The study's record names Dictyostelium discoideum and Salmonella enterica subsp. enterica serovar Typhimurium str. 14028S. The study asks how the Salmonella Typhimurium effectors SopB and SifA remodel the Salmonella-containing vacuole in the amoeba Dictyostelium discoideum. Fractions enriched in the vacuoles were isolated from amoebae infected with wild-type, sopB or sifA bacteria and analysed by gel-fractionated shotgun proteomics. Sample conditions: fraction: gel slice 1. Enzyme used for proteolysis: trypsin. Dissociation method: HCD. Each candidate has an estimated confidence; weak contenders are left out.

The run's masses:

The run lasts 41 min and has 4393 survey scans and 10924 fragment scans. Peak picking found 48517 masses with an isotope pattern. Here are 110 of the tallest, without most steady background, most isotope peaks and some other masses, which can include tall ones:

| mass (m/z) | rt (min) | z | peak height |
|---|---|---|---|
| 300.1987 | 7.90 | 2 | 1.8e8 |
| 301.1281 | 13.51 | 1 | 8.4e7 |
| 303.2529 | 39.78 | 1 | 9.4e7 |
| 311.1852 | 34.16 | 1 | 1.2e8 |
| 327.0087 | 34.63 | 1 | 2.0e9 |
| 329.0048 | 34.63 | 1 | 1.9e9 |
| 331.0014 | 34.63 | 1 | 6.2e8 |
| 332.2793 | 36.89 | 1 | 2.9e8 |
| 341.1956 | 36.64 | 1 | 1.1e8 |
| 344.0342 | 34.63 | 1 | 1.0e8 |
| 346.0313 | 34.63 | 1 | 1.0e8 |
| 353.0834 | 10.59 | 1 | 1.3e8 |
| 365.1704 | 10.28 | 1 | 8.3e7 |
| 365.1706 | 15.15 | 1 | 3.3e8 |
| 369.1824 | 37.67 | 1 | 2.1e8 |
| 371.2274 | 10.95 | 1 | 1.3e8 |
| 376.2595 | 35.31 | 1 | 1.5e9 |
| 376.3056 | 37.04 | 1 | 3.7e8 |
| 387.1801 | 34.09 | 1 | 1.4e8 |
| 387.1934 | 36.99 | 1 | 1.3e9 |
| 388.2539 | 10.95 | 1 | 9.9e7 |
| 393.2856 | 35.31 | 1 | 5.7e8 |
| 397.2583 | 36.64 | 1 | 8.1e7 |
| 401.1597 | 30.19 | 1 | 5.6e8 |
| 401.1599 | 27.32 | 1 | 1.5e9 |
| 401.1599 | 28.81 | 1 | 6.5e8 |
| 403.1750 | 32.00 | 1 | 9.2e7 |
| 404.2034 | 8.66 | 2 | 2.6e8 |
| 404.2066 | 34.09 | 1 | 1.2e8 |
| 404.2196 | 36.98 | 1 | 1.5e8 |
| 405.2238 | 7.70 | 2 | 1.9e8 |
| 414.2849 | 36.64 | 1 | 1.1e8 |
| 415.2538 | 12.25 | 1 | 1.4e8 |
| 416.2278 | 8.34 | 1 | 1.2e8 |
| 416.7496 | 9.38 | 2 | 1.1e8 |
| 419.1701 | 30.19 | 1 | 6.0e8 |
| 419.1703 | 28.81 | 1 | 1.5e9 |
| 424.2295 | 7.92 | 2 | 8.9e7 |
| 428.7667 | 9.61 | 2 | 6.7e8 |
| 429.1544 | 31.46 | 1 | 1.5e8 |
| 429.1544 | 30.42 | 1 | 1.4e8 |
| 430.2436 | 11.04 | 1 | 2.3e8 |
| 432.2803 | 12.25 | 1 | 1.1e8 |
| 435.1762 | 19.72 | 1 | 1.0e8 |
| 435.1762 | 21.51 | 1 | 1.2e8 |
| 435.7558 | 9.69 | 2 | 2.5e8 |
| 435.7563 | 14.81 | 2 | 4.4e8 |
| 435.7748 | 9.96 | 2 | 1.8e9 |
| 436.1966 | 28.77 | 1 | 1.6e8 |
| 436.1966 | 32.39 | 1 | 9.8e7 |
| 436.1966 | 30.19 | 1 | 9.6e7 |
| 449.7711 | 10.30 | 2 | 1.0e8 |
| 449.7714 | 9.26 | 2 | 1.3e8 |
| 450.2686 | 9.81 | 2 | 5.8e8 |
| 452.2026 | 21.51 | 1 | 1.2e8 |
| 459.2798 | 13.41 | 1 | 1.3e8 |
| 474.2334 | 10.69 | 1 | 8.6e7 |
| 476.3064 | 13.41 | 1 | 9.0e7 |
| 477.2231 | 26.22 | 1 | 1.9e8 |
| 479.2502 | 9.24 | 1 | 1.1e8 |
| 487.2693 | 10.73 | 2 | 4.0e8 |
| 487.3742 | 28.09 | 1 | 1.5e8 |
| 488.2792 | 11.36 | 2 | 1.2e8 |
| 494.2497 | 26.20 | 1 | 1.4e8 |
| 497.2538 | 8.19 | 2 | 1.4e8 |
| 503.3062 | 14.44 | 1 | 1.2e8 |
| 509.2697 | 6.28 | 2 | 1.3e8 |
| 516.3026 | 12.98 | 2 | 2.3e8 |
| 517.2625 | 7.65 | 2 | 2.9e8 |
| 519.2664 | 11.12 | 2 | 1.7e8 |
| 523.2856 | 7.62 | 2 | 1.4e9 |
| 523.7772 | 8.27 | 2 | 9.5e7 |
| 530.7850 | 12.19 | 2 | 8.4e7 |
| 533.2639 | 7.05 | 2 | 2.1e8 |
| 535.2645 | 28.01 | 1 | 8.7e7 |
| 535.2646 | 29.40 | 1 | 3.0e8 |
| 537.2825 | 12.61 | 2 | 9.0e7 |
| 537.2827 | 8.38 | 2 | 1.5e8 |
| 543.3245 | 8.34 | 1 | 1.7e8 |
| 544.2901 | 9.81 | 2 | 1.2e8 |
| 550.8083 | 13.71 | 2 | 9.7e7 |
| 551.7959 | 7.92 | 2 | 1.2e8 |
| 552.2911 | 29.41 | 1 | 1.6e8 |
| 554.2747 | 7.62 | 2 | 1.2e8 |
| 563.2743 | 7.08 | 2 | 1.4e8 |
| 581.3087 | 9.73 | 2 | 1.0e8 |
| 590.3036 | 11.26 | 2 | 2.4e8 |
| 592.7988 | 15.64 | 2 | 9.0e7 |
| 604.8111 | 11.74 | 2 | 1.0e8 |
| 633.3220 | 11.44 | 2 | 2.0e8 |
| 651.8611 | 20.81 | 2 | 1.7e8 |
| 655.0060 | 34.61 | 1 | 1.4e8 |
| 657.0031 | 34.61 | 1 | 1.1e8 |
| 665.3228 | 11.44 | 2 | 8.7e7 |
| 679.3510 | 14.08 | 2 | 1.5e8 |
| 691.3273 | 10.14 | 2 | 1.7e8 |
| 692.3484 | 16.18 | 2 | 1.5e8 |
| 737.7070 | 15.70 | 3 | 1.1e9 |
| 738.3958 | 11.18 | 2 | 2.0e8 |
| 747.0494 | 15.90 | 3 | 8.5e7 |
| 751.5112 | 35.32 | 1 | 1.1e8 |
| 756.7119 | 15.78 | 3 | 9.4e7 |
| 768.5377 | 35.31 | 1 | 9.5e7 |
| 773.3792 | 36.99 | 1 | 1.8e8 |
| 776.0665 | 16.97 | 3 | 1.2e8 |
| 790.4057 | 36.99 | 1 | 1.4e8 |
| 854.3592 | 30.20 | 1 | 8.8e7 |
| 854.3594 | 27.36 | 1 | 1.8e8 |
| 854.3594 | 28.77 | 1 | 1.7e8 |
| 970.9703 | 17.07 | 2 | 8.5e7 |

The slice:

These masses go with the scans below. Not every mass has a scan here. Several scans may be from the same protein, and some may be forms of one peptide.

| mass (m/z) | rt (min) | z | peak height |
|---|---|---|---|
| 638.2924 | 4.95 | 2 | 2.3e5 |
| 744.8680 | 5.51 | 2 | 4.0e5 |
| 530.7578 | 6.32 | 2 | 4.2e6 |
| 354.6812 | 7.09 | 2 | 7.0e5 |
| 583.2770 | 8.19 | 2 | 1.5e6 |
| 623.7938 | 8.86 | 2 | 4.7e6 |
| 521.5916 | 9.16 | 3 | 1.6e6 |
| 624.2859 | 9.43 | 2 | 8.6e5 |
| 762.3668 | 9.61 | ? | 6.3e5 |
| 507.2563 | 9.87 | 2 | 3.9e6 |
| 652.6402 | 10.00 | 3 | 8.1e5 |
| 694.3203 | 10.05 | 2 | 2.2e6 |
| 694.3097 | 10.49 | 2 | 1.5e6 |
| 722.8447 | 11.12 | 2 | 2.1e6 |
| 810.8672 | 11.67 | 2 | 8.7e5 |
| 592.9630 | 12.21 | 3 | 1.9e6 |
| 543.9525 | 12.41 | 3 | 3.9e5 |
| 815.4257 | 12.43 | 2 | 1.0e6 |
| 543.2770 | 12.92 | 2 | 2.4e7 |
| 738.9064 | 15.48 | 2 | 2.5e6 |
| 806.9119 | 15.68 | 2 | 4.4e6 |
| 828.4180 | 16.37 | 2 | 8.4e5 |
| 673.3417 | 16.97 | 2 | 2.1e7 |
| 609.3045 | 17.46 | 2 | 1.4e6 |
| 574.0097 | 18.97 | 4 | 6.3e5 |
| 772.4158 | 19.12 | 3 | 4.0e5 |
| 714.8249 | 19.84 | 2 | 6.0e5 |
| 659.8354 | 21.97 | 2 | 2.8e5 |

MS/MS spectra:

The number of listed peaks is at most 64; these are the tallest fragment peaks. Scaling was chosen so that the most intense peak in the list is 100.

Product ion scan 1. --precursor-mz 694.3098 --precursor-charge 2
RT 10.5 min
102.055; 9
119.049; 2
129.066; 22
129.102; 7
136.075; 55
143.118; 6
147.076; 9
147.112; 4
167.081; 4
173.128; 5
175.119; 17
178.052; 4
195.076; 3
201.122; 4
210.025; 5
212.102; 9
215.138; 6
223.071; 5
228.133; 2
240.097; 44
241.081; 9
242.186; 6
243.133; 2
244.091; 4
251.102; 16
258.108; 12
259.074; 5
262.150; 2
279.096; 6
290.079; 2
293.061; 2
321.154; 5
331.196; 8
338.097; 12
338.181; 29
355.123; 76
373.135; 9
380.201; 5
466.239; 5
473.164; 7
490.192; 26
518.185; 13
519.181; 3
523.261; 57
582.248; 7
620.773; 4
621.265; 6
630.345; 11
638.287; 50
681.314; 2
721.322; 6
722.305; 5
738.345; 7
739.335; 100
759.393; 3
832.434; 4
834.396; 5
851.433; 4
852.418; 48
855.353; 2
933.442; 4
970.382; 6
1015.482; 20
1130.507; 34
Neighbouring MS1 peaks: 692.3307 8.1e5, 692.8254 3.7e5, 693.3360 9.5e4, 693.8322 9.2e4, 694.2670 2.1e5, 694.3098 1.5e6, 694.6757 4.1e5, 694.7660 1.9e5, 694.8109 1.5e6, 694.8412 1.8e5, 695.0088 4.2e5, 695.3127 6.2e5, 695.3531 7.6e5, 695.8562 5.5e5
Potential peptides:
  EQDYLTN[+0.9840]GQYR [99%]
Protein: Dolichyl-diphosphooligosaccharide--protein glycosyltransferase subunit STT3 (stt3, Q54NM9)
Annotated peaks: {"739.335": "y6+", "355.123": "b3-H2O+", "523.261": "y4+", "136.075": "immonium Y", "638.287": "y5+", "852.418": "y7+", "240.097": "b2-H2O+", "1130.507": "y9+", "338.181": "y2+", "1015.482": "y8+", "175.119": "y1+", "251.102": "DY-CO internal", "518.185": "b4-H2O+", "258.108": "b2+", "373.135": "b3+", "102.055": "a1+", "241.081": "b2-NH3+", "279.096": "DY internal", "721.322": "y6-H2O+", "215.138": "LT internal", "621.265": "y5-NH3+", "722.305": "y6-NH3+", "321.154": "y2-NH3+", "466.239": "y3+", "244.091": "QD internal"}

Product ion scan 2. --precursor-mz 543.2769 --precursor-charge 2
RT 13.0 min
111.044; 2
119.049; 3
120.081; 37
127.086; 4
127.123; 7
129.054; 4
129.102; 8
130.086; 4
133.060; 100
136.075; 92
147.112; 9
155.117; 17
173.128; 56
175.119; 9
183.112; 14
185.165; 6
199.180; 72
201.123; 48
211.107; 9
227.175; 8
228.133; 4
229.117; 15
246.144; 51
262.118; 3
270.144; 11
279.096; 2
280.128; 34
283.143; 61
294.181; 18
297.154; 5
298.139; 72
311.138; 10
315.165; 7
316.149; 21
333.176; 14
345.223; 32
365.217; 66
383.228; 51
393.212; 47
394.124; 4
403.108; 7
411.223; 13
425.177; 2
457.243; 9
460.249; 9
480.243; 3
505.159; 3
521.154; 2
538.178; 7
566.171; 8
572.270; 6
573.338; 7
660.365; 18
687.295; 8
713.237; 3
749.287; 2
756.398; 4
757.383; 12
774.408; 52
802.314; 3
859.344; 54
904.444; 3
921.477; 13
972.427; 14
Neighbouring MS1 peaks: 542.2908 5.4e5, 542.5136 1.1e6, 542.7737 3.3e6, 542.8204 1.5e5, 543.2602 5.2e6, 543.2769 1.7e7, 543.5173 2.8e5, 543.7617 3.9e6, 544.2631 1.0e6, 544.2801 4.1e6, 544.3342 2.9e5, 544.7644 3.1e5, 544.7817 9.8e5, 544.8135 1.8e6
Potential peptides:
  YFNSLDGIR picked at isotope +1 [99%]
Protein: Acyltransferase 3 domain-containing protein (DDB_G0272769, Q86L41)
Annotated peaks: {"136.075": "immonium Y", "298.139": "SLD-H2O internal", "283.143": "a2+", "774.408": "y7+", "120.081": "immonium F", "345.223": "y3+", "316.149": "SLD internal", "660.365": "y6+", "921.477": "y8+", "757.383": "y7-NH3+", "311.138": "b2+", "460.249": "y4+", "175.119": "y1+", "315.165": "NSL internal", "573.338": "y5+", "297.154": "NSL-H2O internal", "756.398": "y7-H2O+", "904.444": "y8-NH3+", "425.177": "b3+"}

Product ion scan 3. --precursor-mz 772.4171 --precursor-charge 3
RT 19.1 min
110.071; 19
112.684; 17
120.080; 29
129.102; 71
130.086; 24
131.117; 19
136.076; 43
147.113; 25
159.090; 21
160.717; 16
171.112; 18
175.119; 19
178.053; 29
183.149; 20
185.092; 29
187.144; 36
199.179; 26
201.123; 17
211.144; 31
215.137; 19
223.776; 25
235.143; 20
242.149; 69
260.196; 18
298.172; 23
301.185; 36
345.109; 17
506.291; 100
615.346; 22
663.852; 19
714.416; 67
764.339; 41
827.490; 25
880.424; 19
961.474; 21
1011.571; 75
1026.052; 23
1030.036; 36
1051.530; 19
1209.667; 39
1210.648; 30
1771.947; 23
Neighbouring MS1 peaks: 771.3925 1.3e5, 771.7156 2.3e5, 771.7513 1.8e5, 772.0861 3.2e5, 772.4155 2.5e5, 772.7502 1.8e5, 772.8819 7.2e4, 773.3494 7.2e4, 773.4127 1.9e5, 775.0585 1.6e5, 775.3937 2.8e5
Potential peptides:
  IQPLSYSTDVPTPSIVSLNPGK picked at isotope +2 [90%]
Protein: Trafficking protein particle complex subunit 8 (DDB_G0292682, Q54CV2)
Annotated peaks: {"506.291": "y10++", "1011.571": "y10+", "129.102": "y1-H2O+", "242.149": "b2+", "714.416": "y7+", "136.076": "immonium Y", "1209.667": "y12+", "301.185": "y3+", "211.144": "PL internal", "185.092": "PS internal", "827.490": "y8+", "147.113": "y1+", "130.086": "y1-NH3+", "298.172": "PLS internal", "615.346": "y6+", "183.149": "PL-CO internal", "201.123": "LS internal"}

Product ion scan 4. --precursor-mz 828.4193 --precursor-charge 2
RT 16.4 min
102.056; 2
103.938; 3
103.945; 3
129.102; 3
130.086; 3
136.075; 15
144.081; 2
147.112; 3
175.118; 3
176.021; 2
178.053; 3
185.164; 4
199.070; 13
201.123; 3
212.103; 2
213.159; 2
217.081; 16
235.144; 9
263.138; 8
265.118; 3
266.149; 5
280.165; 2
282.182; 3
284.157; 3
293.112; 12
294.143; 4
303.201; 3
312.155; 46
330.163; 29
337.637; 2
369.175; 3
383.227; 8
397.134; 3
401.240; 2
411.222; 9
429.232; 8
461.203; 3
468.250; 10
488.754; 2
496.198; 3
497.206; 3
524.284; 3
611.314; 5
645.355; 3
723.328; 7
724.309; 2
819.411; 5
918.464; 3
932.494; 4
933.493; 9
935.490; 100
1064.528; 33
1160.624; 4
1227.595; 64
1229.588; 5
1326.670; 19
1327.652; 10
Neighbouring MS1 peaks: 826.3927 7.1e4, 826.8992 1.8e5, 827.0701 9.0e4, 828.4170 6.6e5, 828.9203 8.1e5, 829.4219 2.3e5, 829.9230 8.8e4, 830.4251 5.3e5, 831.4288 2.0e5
Potential peptides:
  ESIVYEPNLSTTFR [99%]
Protein: Trafficking protein particle complex subunit 8 (DDB_G0292682, Q54CV2)
Annotated peaks: {"935.490": "y8+", "1227.595": "y10+", "312.155": "b3-H2O+", "1064.528": "y9+", "330.163": "b3+", "1326.670": "y11+", "217.081": "b2+", "136.075": "immonium Y", "199.070": "b2-H2O+", "293.112": "YE internal", "468.250": "y8++", "411.222": "b4-H2O+", "235.144": "VY-CO internal", "263.138": "VY internal", "429.232": "b4+", "611.314": "y5+", "819.411": "precursor-H2O++", "185.164": "IV-CO internal", "201.123": "SI internal", "918.464": "y8-NH3+", "175.118": "y1+", "524.284": "y4+", "265.118": "YE-CO internal", "212.103": "PN internal", "401.240": "a4+", "213.159": "IV internal", "102.056": "a1+"}

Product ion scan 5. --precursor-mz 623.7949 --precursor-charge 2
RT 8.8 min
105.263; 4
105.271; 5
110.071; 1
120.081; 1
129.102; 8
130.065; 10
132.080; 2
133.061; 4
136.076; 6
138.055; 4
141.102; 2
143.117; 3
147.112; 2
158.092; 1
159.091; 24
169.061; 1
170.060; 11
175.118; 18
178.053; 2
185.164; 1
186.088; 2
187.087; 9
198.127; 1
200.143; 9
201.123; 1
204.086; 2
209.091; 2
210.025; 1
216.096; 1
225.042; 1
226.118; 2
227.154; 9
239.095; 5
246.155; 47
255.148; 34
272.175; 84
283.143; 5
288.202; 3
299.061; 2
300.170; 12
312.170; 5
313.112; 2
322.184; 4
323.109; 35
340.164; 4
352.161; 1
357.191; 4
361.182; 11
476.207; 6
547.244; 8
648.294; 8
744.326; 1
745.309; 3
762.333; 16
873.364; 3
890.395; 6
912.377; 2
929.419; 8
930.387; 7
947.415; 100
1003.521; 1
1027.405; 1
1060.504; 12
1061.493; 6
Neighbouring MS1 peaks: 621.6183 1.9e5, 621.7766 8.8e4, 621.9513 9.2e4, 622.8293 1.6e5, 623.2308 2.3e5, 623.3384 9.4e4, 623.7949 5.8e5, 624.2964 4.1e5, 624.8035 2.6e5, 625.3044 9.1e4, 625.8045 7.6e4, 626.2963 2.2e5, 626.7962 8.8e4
Potential peptides:
  WIGQNTADDAR [99%]
Protein: Dolichyl-diphosphooligosaccharide--protein glycosyltransferase subunit STT3 (stt3, Q54NM9)
Annotated peaks: {"947.415": "y9+", "272.175": "a2+", "246.155": "y2+", "159.091": "immonium W", "175.118": "y1+", "762.333": "y7+", "1060.504": "y10+", "300.170": "b2+", "361.182": "y3+", "547.244": "y5+", "648.294": "y6+", "930.387": "y9-NH3+", "890.395": "y8+", "476.207": "y4+", "357.191": "b3+", "873.364": "y8-NH3+", "745.309": "y7-NH3+", "186.088": "GQ internal", "158.092": "y1-NH3+", "216.096": "NT internal", "744.326": "y7-H2O+"}

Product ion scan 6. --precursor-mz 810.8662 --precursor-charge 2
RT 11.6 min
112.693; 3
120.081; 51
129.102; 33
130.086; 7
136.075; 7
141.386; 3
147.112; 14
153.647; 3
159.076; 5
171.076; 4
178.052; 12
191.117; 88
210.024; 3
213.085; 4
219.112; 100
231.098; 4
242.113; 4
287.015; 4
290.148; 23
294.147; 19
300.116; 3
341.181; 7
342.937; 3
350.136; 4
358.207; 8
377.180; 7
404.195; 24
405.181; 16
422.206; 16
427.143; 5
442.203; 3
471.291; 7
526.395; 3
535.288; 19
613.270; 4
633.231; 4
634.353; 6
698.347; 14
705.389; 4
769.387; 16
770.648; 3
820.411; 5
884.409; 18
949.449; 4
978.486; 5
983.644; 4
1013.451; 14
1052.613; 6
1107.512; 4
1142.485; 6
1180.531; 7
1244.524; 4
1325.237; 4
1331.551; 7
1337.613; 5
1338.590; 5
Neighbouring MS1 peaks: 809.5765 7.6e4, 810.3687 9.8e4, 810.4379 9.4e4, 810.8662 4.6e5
Potential peptides:
  AFASTEEDAYIQM[+15.9949]K picked at isotope +1 [99%]
Protein: Dolichyl-diphosphooligosaccharide--protein glycosyltransferase subunit STT3 (stt3, Q54NM9)
Annotated peaks: {"219.112": "b2+", "191.117": "a2+", "120.081": "immonium F", "129.102": "y1-H2O+", "404.195": "y3-H2O+", "290.148": "b3+", "535.288": "y4+", "294.147": "y2+", "884.409": "y7+", "405.181": "y3-NH3+", "422.206": "y3+", "769.387": "y6+", "698.347": "y5+", "1013.451": "y8+", "147.112": "y1+", "358.207": "y3-CH4SO+", "136.075": "immonium Y", "471.291": "y4-CH4SO+", "130.086": "y1-NH3+", "377.180": "b4+", "1142.485": "y9+", "634.353": "y5-CH4SO+", "1337.613": "y12-CH4SO+", "820.411": "y7-CH4SO+", "159.076": "AS internal", "613.270": "y10-H2O++", "213.085": "TE-H2O internal", "705.389": "y6-CH4SO+", "231.098": "TE internal"}

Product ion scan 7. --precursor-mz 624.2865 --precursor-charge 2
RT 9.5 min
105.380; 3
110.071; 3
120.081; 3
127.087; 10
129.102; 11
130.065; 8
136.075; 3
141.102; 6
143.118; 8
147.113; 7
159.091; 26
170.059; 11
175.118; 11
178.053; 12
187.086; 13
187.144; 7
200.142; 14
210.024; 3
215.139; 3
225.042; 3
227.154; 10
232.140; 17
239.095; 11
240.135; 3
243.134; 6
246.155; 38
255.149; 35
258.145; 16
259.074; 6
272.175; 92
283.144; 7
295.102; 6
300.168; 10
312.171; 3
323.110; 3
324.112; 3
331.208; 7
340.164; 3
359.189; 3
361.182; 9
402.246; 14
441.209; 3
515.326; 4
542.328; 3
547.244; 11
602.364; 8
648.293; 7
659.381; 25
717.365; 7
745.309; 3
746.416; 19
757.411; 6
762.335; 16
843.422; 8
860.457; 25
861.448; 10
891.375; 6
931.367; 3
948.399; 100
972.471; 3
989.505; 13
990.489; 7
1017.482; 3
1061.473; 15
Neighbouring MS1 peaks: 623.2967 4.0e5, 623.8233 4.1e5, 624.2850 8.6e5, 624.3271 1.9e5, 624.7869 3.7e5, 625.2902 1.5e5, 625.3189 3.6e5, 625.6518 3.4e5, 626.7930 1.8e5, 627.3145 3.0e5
Against scan 5, the neutral mass is about 0.98 Da heavier. The peaks in common include that scan's b2+, y1+, y2+, y3+, y5+, y6+ and y7+. Shifted by that mass: scan 5's y8+ to 891.375, y9+ to 948.399, y10+ to 1061.473.
Potential peptides:
  WIGQ[+0.9840]NTADDAR [99%]
Protein: Dolichyl-diphosphooligosaccharide--protein glycosyltransferase subunit STT3 (stt3, Q54NM9)
Annotated peaks: {"948.399": "y9+", "272.175": "a2+", "246.155": "y2+", "159.091": "immonium W", "762.335": "y7+", "1061.473": "y10+", "547.244": "y5+", "175.118": "y1+", "300.168": "b2+", "361.182": "y3+", "648.293": "y6+", "891.375": "y8+", "931.367": "y9-NH3+", "745.309": "y7-NH3+"}

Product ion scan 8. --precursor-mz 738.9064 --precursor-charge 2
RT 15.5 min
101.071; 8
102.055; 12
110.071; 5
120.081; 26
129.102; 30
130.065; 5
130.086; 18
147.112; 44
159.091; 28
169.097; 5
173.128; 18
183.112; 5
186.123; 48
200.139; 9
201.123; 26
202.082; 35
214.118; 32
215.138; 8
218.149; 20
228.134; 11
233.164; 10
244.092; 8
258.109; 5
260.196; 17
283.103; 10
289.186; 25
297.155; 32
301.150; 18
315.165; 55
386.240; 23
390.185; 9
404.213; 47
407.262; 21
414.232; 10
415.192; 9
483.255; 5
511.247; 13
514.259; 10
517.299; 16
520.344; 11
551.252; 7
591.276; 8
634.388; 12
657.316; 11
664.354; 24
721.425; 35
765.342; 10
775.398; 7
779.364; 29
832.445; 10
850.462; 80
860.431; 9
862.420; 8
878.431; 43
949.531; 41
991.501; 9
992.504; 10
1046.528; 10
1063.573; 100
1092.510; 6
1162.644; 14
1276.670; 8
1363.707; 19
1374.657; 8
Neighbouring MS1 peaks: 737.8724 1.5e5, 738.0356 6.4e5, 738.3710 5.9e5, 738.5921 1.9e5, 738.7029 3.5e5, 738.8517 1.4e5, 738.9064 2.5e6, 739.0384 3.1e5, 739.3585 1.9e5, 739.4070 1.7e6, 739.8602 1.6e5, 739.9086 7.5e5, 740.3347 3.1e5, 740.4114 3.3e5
Potential peptides:
  ISNVNVESNLFIK [99%]
Protein: Acyltransferase 3 domain-containing protein (DDB_G0272769, Q86L41)
Annotated peaks: {"1063.573": "y9+", "850.462": "y7+", "315.165": "b3+", "186.123": "NV-CO internal", "147.112": "y1+", "949.531": "y8+", "202.082": "SN internal", "721.425": "y6+", "297.155": "b3-H2O+", "214.118": "NV internal", "129.102": "y1-H2O+", "120.081": "immonium F", "201.123": "b2+", "386.240": "a4+", "407.262": "y3+", "1363.707": "y12+", "130.086": "y1-NH3+", "301.150": "SNV internal", "173.128": "a2+", "260.196": "y2+", "1162.644": "y10+", "511.247": "b5-NH3+", "102.055": "immonium E", "634.388": "y5+", "520.344": "y4+", "228.134": "NL internal", "414.232": "b4+", "832.445": "y7-H2O+", "415.192": "SNVN internal", "200.139": "NL-CO internal", "1276.670": "y11+", "183.112": "b2-H2O+"}
Likely interfering peptide: LGEHNIDVLEGNEQFINAAK [z=3] - y2+ 218.149, y3+ 289.186, b5+ 551.252, b7+ 779.364, b8+ 878.431

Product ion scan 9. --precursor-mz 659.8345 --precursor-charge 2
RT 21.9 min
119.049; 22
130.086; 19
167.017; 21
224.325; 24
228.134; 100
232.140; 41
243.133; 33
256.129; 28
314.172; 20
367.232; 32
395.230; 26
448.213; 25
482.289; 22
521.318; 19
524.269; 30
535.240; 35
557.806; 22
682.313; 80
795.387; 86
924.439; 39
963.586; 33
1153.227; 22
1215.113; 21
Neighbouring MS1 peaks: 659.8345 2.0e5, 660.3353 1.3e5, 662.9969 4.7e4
Potential peptides:
  [-17.0265]-QVALEIFSTDGR [99%]
Protein: BEACH domain-containing protein lvsA (lvsA, Q55DM1)
Annotated peaks: {"795.387": "y7+", "682.313": "y6+", "232.140": "y2+", "924.439": "y8+", "535.240": "y5+", "243.133": "LE internal", "367.232": "a4+", "524.269": "b5+", "395.230": "b4+", "448.213": "y4+", "314.172": "ALE internal"}

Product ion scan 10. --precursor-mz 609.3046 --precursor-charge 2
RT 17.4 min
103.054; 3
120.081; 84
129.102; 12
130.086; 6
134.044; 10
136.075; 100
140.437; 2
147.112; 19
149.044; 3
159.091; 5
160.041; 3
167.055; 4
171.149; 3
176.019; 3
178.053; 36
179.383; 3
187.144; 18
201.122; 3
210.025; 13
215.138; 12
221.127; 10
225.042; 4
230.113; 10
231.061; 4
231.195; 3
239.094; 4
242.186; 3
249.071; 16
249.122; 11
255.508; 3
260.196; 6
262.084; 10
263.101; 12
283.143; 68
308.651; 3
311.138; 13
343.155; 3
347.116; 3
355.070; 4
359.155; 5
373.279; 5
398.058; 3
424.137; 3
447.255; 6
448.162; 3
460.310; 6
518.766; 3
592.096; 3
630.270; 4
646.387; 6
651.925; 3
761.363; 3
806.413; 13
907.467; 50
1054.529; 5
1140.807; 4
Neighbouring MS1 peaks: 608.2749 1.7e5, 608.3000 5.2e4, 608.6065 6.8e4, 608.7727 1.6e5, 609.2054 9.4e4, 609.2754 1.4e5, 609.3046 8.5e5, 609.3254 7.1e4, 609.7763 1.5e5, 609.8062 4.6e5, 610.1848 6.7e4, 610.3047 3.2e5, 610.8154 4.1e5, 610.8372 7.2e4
Potential peptides:
  YFTC[+57.0215]WSLIK [99%]
Protein: Acyltransferase 3 domain-containing protein (DDB_G0272769, Q86L41)
Annotated peaks: {"136.075": "immonium Y", "120.081": "immonium F", "283.143": "a2+", "907.467": "y7+", "147.112": "y1+", "311.138": "b2+", "806.413": "y6+", "129.102": "y1-H2O+", "249.122": "FT internal", "221.127": "FT-CO internal", "262.084": "TC[+57.0215] internal", "460.310": "y4+", "646.387": "y5+", "130.086": "y1-NH3+", "260.196": "y2+", "373.279": "y3+", "159.091": "immonium W", "1054.529": "y8+", "448.162": "TC[+57.0215]W internal", "242.186": "y2-H2O+", "347.116": "C[+57.0215]W internal", "518.766": "y8-H2O++", "201.122": "SL internal"}

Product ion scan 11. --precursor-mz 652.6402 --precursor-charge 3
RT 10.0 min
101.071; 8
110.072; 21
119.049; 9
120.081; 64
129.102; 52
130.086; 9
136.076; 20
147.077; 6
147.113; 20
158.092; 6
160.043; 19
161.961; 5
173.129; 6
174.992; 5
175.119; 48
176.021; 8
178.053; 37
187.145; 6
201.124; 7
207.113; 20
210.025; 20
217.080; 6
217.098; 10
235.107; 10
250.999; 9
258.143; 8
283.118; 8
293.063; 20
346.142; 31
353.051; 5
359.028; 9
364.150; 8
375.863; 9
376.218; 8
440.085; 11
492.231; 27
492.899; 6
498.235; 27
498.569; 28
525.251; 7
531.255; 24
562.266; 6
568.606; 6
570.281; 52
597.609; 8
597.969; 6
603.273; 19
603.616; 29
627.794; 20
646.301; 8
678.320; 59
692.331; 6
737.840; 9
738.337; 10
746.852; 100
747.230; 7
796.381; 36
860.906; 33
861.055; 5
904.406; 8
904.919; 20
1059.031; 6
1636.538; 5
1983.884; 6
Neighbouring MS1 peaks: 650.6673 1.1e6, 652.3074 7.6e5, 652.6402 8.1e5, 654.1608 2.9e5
Potential peptides:
  FSEVHTDYQRPTGFDR picked at isotope +1 [99%]
Protein: Dolichyl-diphosphooligosaccharide--protein glycosyltransferase subunit STT3 (stt3, Q54NM9)
Annotated peaks: {"746.852": "y12++", "120.081": "immonium F", "678.320": "y11++", "570.281": "y9++", "175.119": "y1+", "796.381": "y13++", "860.906": "y14++", "346.142": "b3-H2O+", "531.255": "y13+++", "110.072": "immonium H", "207.113": "a2+", "136.076": "immonium Y", "627.794": "y10++", "738.337": "y12-NH3++", "217.098": "b2-H2O+", "235.107": "b2+", "737.840": "y12-H2O++", "101.071": "immonium Q", "364.150": "b3+", "646.301": "precursor-H2O+++", "904.406": "y15++", "217.080": "SE internal", "158.092": "y1-NH3+", "692.331": "y6+"}

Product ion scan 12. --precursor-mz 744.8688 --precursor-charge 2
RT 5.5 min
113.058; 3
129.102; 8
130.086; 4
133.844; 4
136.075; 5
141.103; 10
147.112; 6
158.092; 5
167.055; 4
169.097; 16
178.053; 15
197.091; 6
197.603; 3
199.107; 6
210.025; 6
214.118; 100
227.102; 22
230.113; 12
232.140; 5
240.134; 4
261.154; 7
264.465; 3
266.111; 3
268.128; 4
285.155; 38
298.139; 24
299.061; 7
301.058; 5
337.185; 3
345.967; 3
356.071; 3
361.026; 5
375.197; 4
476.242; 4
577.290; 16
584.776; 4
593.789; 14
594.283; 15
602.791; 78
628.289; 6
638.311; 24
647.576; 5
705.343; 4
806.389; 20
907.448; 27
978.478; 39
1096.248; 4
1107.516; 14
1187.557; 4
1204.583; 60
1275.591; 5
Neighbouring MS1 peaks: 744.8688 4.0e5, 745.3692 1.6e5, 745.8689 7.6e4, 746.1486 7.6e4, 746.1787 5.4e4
Potential peptides:
  VNAPEATTQTTNNK [99%]
Protein: Integrin beta-like protein E (sibE, Q54JA3)
Annotated peaks: {"214.118": "b2+", "602.791": "y11++", "1204.583": "y11+", "978.478": "y9+", "285.155": "b3+", "907.448": "y8+", "298.139": "APE internal", "638.311": "y12++", "227.102": "PE internal", "806.389": "y7+", "577.290": "y5+", "169.097": "AP internal", "594.283": "y11-NH3++", "593.789": "y11-H2O++", "1107.516": "y10+", "230.113": "TQ internal", "141.103": "AP-CO internal", "129.102": "y1-H2O+", "261.154": "y2+", "199.107": "PE-CO internal", "197.091": "b2-NH3+", "628.289": "PEATTQ internal", "147.112": "y1+", "705.343": "y6+", "130.086": "y1-NH3+", "476.242": "y4+", "1187.557": "y11-NH3+", "268.128": "b3-NH3+", "375.197": "y3+"}

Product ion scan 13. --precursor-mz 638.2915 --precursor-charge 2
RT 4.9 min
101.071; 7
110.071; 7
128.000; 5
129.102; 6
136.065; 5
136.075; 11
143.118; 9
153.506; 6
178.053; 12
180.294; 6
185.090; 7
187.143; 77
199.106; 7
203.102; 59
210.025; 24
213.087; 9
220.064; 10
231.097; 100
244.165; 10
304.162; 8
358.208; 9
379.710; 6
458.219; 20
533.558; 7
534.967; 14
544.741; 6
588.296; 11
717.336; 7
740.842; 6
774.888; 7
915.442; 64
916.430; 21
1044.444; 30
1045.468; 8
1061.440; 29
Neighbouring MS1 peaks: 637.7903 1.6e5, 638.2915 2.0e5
Potential peptides:
  TEEPTETENPK picked at isotope +1 [99%]
Protein: Trafficking protein particle complex subunit 8 (DDB_G0292682, Q54CV2)
Annotated peaks: {"231.097": "b2+", "915.442": "y8+", "203.102": "a2+", "458.219": "y8++", "588.296": "y5+", "244.165": "y2+", "213.087": "b2-H2O+", "358.208": "y3+", "717.336": "y6+", "199.106": "PT internal", "129.102": "y1-H2O+"}

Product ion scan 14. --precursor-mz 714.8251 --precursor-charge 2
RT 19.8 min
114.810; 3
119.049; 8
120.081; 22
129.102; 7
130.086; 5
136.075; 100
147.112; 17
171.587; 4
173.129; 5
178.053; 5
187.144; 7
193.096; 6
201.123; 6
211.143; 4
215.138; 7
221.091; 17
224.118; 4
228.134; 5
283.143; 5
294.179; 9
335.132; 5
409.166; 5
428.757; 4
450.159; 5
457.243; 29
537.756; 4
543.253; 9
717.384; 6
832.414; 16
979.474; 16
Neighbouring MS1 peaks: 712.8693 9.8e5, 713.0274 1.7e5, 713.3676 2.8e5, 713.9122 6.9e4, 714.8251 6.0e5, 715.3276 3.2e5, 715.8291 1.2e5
Potential peptides:
  YGNDFDFIYFK [99%]
Protein: Integrin beta-like protein E (sibE, Q54JA3)
Annotated peaks: {"136.075": "immonium Y", "457.243": "y3+", "120.081": "immonium F", "147.112": "y1+", "221.091": "b2+", "832.414": "y6+", "979.474": "y7+", "294.179": "y2+", "129.102": "y1-H2O+", "193.096": "a2+", "717.384": "y5+", "450.159": "b4+", "130.086": "y1-NH3+", "335.132": "b3+"}

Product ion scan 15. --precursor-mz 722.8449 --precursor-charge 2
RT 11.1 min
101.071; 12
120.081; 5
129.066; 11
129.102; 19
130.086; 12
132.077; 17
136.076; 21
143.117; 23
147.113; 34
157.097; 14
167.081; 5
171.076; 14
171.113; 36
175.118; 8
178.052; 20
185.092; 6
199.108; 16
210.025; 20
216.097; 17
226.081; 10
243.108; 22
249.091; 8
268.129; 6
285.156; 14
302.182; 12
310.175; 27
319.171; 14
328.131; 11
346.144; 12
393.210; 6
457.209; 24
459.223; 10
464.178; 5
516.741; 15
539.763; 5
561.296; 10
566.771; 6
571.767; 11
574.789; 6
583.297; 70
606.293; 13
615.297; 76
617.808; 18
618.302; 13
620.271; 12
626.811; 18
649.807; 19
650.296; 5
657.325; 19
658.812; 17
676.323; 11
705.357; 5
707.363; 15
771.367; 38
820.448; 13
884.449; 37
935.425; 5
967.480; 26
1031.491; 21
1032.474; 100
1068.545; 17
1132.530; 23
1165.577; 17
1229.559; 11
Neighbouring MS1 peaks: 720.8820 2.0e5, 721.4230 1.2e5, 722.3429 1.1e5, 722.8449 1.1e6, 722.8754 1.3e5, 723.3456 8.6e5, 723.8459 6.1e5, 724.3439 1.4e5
Potential peptides:
  GASPTM[+15.9949]LNSLM[+15.9949]YK [99%]
Protein: Dolichyl-diphosphooligosaccharide--protein glycosyltransferase subunit STT3 (stt3, Q54NM9)
Annotated peaks: {"615.297": "y10++", "583.297": "y10-CH4SO++", "771.367": "y6+", "884.449": "y7+", "147.113": "y1+", "310.175": "y2+", "457.209": "y3+", "1132.530": "y9+", "1031.491": "y8+", "136.076": "immonium Y", "657.325": "y5+", "129.102": "y1-H2O+", "649.807": "y11-H2O++", "626.811": "y11-CH4SO++", "216.097": "b3+", "658.812": "y11++", "820.448": "y7-CH4SO+", "606.293": "y10-H2O++", "130.086": "y1-NH3+", "346.144": "PTM[+15.9949] internal", "101.071": "a2+", "129.066": "b2+", "328.131": "PTM[+15.9949]-H2O internal", "459.223": "PTM[+15.9949]L internal", "566.771": "y9++", "393.210": "y3-CH4SO+", "650.296": "y11-NH3++"}

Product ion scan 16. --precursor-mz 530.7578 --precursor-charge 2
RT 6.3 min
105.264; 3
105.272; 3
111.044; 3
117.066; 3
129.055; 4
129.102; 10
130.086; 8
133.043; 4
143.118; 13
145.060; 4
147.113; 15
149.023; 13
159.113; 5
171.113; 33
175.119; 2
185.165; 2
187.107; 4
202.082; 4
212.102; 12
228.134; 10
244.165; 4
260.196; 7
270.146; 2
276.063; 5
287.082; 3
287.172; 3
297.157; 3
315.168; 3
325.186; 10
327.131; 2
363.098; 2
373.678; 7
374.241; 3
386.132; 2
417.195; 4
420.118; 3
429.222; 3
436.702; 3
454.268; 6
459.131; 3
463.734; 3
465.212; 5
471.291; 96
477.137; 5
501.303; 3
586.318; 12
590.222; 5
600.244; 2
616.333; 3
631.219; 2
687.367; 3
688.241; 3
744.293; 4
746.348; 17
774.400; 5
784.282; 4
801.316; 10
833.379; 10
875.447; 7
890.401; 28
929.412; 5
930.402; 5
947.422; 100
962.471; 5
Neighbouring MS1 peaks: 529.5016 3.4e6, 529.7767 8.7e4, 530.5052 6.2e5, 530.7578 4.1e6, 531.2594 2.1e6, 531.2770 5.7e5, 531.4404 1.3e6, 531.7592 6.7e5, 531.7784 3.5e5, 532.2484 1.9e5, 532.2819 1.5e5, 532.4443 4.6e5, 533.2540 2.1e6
Potential peptides:
  IGGSC[+57.0215]DPNIK [99%]
Protein: Dolichyl-diphosphooligosaccharide--protein glycosyltransferase subunit STT3 (stt3, Q54NM9)
Annotated peaks: {"947.422": "y9+", "471.291": "y4+", "171.113": "b2+", "890.401": "y8+", "746.348": "y6+", "147.113": "y1+", "143.118": "a2+", "212.102": "PN internal", "586.318": "y5+", "801.316": "b8+", "129.102": "y1-H2O+", "228.134": "b3+", "833.379": "y7+", "325.186": "PNI internal", "130.086": "y1-NH3+", "373.678": "y6++", "260.196": "y2+", "454.268": "y4-NH3+", "590.222": "b6+", "930.402": "y9-NH3+", "465.212": "y9-H2O++", "276.063": "C[+57.0215]D internal", "929.412": "y9-H2O+", "417.195": "y7++", "202.082": "GGS internal", "133.043": "immonium C(cam)", "145.060": "GS internal", "374.241": "y3+", "117.066": "GS-CO internal", "297.157": "b4-H2O+", "436.702": "y8-H2O++", "315.168": "b4+", "287.172": "a4+", "420.118": "GSC[+57.0215]D internal", "363.098": "SC[+57.0215]D internal", "327.131": "DPN internal"}
Likely interfering peptide: VSTSADIGSPK [z=2] - b2+ 187.107, y2+ 244.165, y5+ 501.303, y6+ 616.333, y7+ 687.367, y8+ 774.400, y9+ 875.447, y10+ 962.471

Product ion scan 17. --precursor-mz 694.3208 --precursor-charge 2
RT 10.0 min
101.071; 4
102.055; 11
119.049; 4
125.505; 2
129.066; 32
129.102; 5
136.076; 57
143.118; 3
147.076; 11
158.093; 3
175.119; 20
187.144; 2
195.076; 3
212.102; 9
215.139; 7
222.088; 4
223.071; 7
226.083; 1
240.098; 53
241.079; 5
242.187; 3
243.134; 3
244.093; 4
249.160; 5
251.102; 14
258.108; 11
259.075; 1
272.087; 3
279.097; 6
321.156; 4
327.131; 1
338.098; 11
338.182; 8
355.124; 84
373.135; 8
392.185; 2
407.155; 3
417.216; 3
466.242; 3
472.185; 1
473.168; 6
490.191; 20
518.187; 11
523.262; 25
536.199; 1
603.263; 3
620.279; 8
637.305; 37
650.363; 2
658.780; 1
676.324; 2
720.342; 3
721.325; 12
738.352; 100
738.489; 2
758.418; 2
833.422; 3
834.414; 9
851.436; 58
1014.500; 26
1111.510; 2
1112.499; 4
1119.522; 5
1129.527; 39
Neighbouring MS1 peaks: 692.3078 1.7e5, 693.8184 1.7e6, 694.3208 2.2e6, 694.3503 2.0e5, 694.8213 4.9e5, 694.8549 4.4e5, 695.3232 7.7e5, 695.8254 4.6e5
Potential peptides:
  EQDYLTNGQYR picked at isotope +1 [99%]
Protein: Dolichyl-diphosphooligosaccharide--protein glycosyltransferase subunit STT3 (stt3, Q54NM9)
Annotated peaks: {"738.352": "y6+", "355.124": "b3-H2O+", "851.436": "y7+", "136.076": "immonium Y", "240.098": "b2-H2O+", "1129.527": "y9+", "637.305": "y5+", "1014.500": "y8+", "523.262": "y4+", "175.119": "y1+", "251.102": "DY-CO internal", "721.325": "y6-NH3+", "518.187": "b4-H2O+", "102.055": "a1+", "258.108": "b2+", "834.414": "y7-NH3+", "338.182": "y2+", "373.135": "b3+", "620.279": "y5-NH3+", "215.139": "LT internal", "279.097": "DY internal", "241.079": "b2-NH3+", "321.156": "y2-NH3+", "1112.499": "y9-NH3+", "101.071": "immonium Q", "244.093": "QD internal", "833.422": "y7-H2O+", "466.242": "y3+", "158.093": "y1-NH3+", "720.342": "y6-H2O+", "407.155": "QDY internal", "417.216": "y7-H2O++", "187.144": "LT-CO internal", "1111.510": "y9-H2O+", "536.199": "b4+"}

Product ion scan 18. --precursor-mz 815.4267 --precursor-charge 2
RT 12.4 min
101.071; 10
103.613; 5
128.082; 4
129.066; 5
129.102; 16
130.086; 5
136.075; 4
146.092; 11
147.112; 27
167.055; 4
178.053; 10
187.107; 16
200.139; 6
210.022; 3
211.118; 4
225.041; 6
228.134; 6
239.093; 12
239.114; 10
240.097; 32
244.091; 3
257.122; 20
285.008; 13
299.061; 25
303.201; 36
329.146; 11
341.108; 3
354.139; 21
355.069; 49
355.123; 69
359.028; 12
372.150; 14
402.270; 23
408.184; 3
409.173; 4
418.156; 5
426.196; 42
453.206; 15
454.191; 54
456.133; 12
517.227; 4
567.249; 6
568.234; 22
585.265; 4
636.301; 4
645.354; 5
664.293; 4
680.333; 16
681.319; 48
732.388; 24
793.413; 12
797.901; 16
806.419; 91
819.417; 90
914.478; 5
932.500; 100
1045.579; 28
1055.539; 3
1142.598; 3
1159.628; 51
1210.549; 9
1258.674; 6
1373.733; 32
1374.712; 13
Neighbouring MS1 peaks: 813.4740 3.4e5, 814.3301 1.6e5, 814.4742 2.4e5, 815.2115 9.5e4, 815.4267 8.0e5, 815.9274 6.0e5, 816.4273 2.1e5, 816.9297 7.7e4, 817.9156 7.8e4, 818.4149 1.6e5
Potential peptides:
  QQDVNIISSNEVGVK [99%]
Protein: Dolichyl-diphosphooligosaccharide--protein glycosyltransferase subunit STT3 (stt3, Q54NM9)
Annotated peaks: {"932.500": "y9+", "806.419": "precursor-H2O++", "819.417": "y8+", "355.123": "b3-NH3+", "454.191": "b4-NH3+", "1159.628": "y11+", "681.319": "b6-NH3+", "303.201": "y3+", "1373.733": "y13+", "240.097": "b2-NH3+", "1045.579": "y10+", "147.112": "y1+", "732.388": "y7+", "402.270": "y4+", "568.234": "b5-NH3+", "354.139": "b3-H2O+", "257.122": "b2+", "129.102": "y1-H2O+", "680.333": "b6-H2O+", "453.206": "b4-H2O+", "372.150": "b3+", "793.413": "b7-H2O+", "329.146": "DVN internal", "101.071": "a1+", "239.114": "b2-H2O+", "200.139": "NI-CO internal", "567.249": "b5-H2O+", "228.134": "NI internal", "130.086": "y1-NH3+", "418.156": "SSNE internal", "645.354": "y6+", "585.265": "b5+", "244.091": "QD internal", "1142.598": "y11-NH3+"}

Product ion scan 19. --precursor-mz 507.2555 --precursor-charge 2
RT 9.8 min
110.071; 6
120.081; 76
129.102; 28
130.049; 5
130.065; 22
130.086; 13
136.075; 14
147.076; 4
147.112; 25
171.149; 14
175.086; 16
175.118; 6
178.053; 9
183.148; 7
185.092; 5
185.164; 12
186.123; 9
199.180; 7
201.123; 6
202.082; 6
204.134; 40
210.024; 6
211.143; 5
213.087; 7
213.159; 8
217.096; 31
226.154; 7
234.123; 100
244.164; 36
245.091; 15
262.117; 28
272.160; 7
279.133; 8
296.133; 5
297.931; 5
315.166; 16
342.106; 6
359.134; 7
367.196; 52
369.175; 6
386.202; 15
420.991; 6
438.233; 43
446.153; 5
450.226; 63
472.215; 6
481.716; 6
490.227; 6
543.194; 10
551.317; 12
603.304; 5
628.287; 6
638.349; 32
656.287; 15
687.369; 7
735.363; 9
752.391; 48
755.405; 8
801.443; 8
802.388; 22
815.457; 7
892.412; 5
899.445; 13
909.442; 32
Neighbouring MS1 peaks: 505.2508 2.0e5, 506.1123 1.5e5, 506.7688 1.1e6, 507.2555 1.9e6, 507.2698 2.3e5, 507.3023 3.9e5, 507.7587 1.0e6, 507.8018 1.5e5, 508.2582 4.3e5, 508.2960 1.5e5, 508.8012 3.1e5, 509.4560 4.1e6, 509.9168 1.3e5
Potential peptides:
  NFNSLAYGK [99%]
Protein: Acyltransferase 3 domain-containing protein (DDB_G0272769, Q86L41)
Annotated peaks: {"234.123": "a2+", "120.081": "immonium F", "367.196": "y3+", "752.391": "y7+", "438.233": "y4+", "204.134": "y2+", "638.349": "y6+", "129.102": "y1-H2O+", "262.117": "b2+", "147.112": "y1+", "315.166": "NSL internal", "245.091": "b2-NH3+", "386.202": "NSLA internal", "136.075": "immonium Y", "130.086": "y1-NH3+", "551.317": "y5+", "735.363": "y7-NH3+", "186.123": "y2-H2O+", "272.160": "SLA internal", "359.134": "b3-NH3+", "201.123": "SL internal", "202.082": "NS internal"}

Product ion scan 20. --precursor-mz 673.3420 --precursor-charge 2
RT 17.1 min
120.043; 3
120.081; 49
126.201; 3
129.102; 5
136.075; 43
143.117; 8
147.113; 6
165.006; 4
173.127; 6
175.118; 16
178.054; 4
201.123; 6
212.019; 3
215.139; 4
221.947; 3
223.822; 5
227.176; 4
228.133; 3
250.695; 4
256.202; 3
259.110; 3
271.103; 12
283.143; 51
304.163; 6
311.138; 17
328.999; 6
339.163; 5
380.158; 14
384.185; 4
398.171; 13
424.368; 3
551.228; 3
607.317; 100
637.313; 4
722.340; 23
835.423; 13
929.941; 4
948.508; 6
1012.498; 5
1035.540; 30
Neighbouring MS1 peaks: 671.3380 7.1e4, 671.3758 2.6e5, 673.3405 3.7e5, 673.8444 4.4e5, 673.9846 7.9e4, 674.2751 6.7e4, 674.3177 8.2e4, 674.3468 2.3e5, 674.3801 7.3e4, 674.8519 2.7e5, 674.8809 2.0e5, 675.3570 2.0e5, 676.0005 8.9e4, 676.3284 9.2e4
Potential peptides:
  FYSLLDPTYAR [99%]
Protein: Dolichyl-diphosphooligosaccharide--protein glycosyltransferase subunit STT3 (stt3, Q54NM9)
Annotated peaks: {"607.317": "y5+", "283.143": "a2+", "120.081": "immonium F", "136.075": "immonium Y", "1035.540": "y9+", "722.340": "y6+", "311.138": "b2+", "175.118": "y1+", "380.158": "b3-H2O+", "398.171": "b3+", "835.423": "y7+", "201.123": "SL internal", "948.508": "y8+", "173.127": "SL-CO internal", "304.163": "y5++", "227.176": "LL internal"}

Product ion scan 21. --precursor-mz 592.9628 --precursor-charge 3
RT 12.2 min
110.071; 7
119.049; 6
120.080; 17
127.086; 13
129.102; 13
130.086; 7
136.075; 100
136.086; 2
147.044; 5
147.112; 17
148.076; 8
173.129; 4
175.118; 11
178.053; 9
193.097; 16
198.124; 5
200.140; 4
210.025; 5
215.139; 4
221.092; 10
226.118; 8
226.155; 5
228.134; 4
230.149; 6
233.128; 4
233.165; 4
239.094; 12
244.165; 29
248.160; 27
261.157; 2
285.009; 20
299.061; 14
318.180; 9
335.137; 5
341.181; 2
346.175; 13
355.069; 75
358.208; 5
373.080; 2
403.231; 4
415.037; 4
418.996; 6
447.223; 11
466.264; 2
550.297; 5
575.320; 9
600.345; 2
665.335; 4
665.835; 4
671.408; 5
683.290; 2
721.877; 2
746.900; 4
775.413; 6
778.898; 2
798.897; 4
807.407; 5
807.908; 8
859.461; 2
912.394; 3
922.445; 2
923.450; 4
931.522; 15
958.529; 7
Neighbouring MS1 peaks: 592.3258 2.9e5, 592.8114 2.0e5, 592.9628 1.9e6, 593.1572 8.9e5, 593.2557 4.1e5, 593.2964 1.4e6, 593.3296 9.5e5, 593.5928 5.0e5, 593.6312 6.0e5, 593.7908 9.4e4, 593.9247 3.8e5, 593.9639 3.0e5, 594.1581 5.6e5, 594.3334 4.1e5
Potential peptides:
  YGNLM[+15.9949]NHPYSLLNPK [99%]
Protein: Acyltransferase 3 domain-containing protein (DDB_G0272769, Q86L41)
Annotated peaks: {"136.075": "immonium Y", "244.165": "y2+", "147.112": "y1+", "193.097": "a2+", "931.522": "y8+", "129.102": "y1-H2O+", "221.092": "b2+", "807.908": "y14++ 13C", "130.086": "y1-NH3+", "110.071": "immonium H", "775.413": "y14-CH4SO++", "807.407": "y14++", "671.408": "y6+", "358.208": "y3+", "226.155": "y2-H2O+", "335.137": "b3+", "665.835": "y11++ 13C", "665.335": "y11++", "746.900": "y13-CH4SO++", "798.897": "y14-NH3++", "721.877": "y12++", "778.898": "y13++", "341.181": "y3-NH3+", "466.264": "y8++"}

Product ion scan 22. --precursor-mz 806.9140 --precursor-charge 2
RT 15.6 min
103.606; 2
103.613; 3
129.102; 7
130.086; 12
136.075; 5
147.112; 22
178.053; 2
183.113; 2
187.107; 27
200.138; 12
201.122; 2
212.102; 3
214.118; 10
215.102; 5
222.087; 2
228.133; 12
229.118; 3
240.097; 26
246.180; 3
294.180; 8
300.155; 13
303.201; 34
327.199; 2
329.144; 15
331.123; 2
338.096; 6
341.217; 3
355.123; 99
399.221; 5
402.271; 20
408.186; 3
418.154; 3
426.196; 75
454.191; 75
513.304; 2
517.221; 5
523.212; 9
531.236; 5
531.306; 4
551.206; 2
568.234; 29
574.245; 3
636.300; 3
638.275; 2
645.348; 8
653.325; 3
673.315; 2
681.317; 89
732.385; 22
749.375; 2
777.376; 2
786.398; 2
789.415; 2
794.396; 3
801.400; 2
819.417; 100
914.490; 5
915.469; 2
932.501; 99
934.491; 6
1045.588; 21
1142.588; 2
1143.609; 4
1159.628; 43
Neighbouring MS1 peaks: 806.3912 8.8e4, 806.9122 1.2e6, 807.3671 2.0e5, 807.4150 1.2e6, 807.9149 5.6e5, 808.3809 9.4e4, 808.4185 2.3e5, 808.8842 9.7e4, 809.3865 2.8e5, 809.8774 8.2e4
Against scan 18, the neutral mass is about 17.03 Da lighter. Shared peaks include that scan's y3+, y4+, y6+, y7+, y8+, y9+, y10+ and y11+. Shifted by that mass: that scan's b2+ to 240.097, b3+ to 355.123, b5+ to 568.234.
Potential peptides:
  [-17.0265]-QQDVNIISSNEVGVK [99%]
Protein: Dolichyl-diphosphooligosaccharide--protein glycosyltransferase subunit STT3 (stt3, Q54NM9)
Annotated peaks: {"819.417": "y8+", "932.501": "y9+", "355.123": "b3+", "681.317": "b6+", "426.196": "a4+", "454.191": "b4+", "1159.628": "y11+", "303.201": "y3+", "568.234": "b5+", "187.107": "DV-CO internal", "240.097": "b2+", "147.112": "y1+", "732.385": "y7+", "1045.588": "y10+", "402.271": "y4+", "329.144": "DVN internal", "228.133": "NI internal", "130.086": "y1-NH3+", "200.138": "NI-CO internal", "214.118": "VN internal", "645.348": "y6+", "129.102": "y1-H2O+", "338.096": "b3-NH3+", "914.490": "y9-H2O+", "215.102": "DV internal", "531.306": "y5+", "794.396": "b7+", "653.325": "a6+", "341.217": "NII internal", "418.154": "SSNE internal", "229.118": "EV internal", "212.102": "a2+", "246.180": "y2+", "801.400": "y8-H2O+", "915.469": "y9-NH3+", "183.113": "IS-H2O internal", "201.122": "IS internal", "551.206": "b5-NH3+", "777.376": "b7-NH3+", "513.304": "y5-H2O+", "331.123": "SNE internal", "222.087": "b2-H2O+", "327.199": "VNI internal"}

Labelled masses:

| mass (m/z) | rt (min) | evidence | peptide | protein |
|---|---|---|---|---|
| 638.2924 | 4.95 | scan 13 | TEEPTETENPK picked at isotope +1 | Trafficking protein particle complex subunit 8 (Q54CV2) |
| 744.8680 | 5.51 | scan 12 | VNAPEATTQTTNNK | sibE |
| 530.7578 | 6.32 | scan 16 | IGGSC[+57.0215]DPNIK | stt3 |
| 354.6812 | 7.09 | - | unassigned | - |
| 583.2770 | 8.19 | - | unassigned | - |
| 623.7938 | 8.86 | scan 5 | WIGQNTADDAR | stt3 |
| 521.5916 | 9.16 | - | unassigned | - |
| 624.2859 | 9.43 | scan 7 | WIGQ[+0.9840]NTADDAR | stt3 |
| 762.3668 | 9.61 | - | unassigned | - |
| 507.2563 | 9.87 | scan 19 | NFNSLAYGK | Acyltransferase 3 domain-containing protein (Q86L41) |
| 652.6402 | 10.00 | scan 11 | FSEVHTDYQRPTGFDR picked at isotope +1 | stt3 |
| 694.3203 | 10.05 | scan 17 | EQDYLTNGQYR picked at isotope +1 | stt3 |
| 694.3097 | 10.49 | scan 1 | EQDYLTN[+0.9840]GQYR | stt3 |
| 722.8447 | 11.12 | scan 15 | GASPTM[+15.9949]LNSLM[+15.9949]YK | stt3 |
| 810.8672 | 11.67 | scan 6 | AFASTEEDAYIQM[+15.9949]K picked at isotope +1 | stt3 |
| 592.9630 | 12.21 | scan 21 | YGNLM[+15.9949]NHPYSLLNPK | Acyltransferase 3 domain-containing protein (Q86L41) |
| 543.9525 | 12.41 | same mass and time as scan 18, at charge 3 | QQDVNIISSNEVGVK | stt3 |
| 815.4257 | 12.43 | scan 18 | QQDVNIISSNEVGVK | stt3 |
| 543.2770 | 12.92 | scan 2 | YFNSLDGIR picked at isotope +1 | Acyltransferase 3 domain-containing protein (Q86L41) |
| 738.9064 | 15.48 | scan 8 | ISNVNVESNLFIK | Acyltransferase 3 domain-containing protein (Q86L41) |
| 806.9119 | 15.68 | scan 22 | [-17.0265]-QQDVNIISSNEVGVK | stt3 |
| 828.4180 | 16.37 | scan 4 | ESIVYEPNLSTTFR | Trafficking protein particle complex subunit 8 (Q54CV2) |
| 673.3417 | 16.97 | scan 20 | FYSLLDPTYAR | stt3 |
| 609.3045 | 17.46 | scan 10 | YFTC[+57.0215]WSLIK | Acyltransferase 3 domain-containing protein (Q86L41) |
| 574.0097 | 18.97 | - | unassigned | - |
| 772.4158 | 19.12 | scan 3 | IQPLSYSTDVPTPSIVSLNPGK picked at isotope +2 | Trafficking protein particle complex subunit 8 (Q54CV2) |
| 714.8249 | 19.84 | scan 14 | YGNDFDFIYFK | sibE |
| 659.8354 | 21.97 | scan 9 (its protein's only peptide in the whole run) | [-17.0265]-QVALEIFSTDGR | lvsA (rests on one peptide) |

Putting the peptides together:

- Scans 1, 5, 6, 7, 11, 15, 16, 17, 18, 20 and 22: 8 peptides of Dolichyl-diphosphooligosaccharide--protein glycosyltransferase subunit STT3 (stt3, Q54NM9). These scans cover residues 17-31, 354-364, 527-537, 574-587, 618-638, 642-654 and 660-675 of its 714 residues.
- Scans 2, 8, 10, 19 and 21: 5 peptides of Acyltransferase 3 domain-containing protein (DDB_G0272769, Q86L41). These scans cover residues 241-255, 325-355 and 360-368 of its 778 residues.
- Scans 3, 4 and 13: 3 peptides of Trafficking protein particle complex subunit 8 (DDB_G0292682, Q54CV2). These scans cover residues 284-294, 756-769 and 949-970 of its 1283 residues.
- Scans 12 and 14: 2 peptides of Integrin beta-like protein E (sibE, Q54JA3). These scans cover residues 1556-1566 and 1861-1874 of its 1946 residues.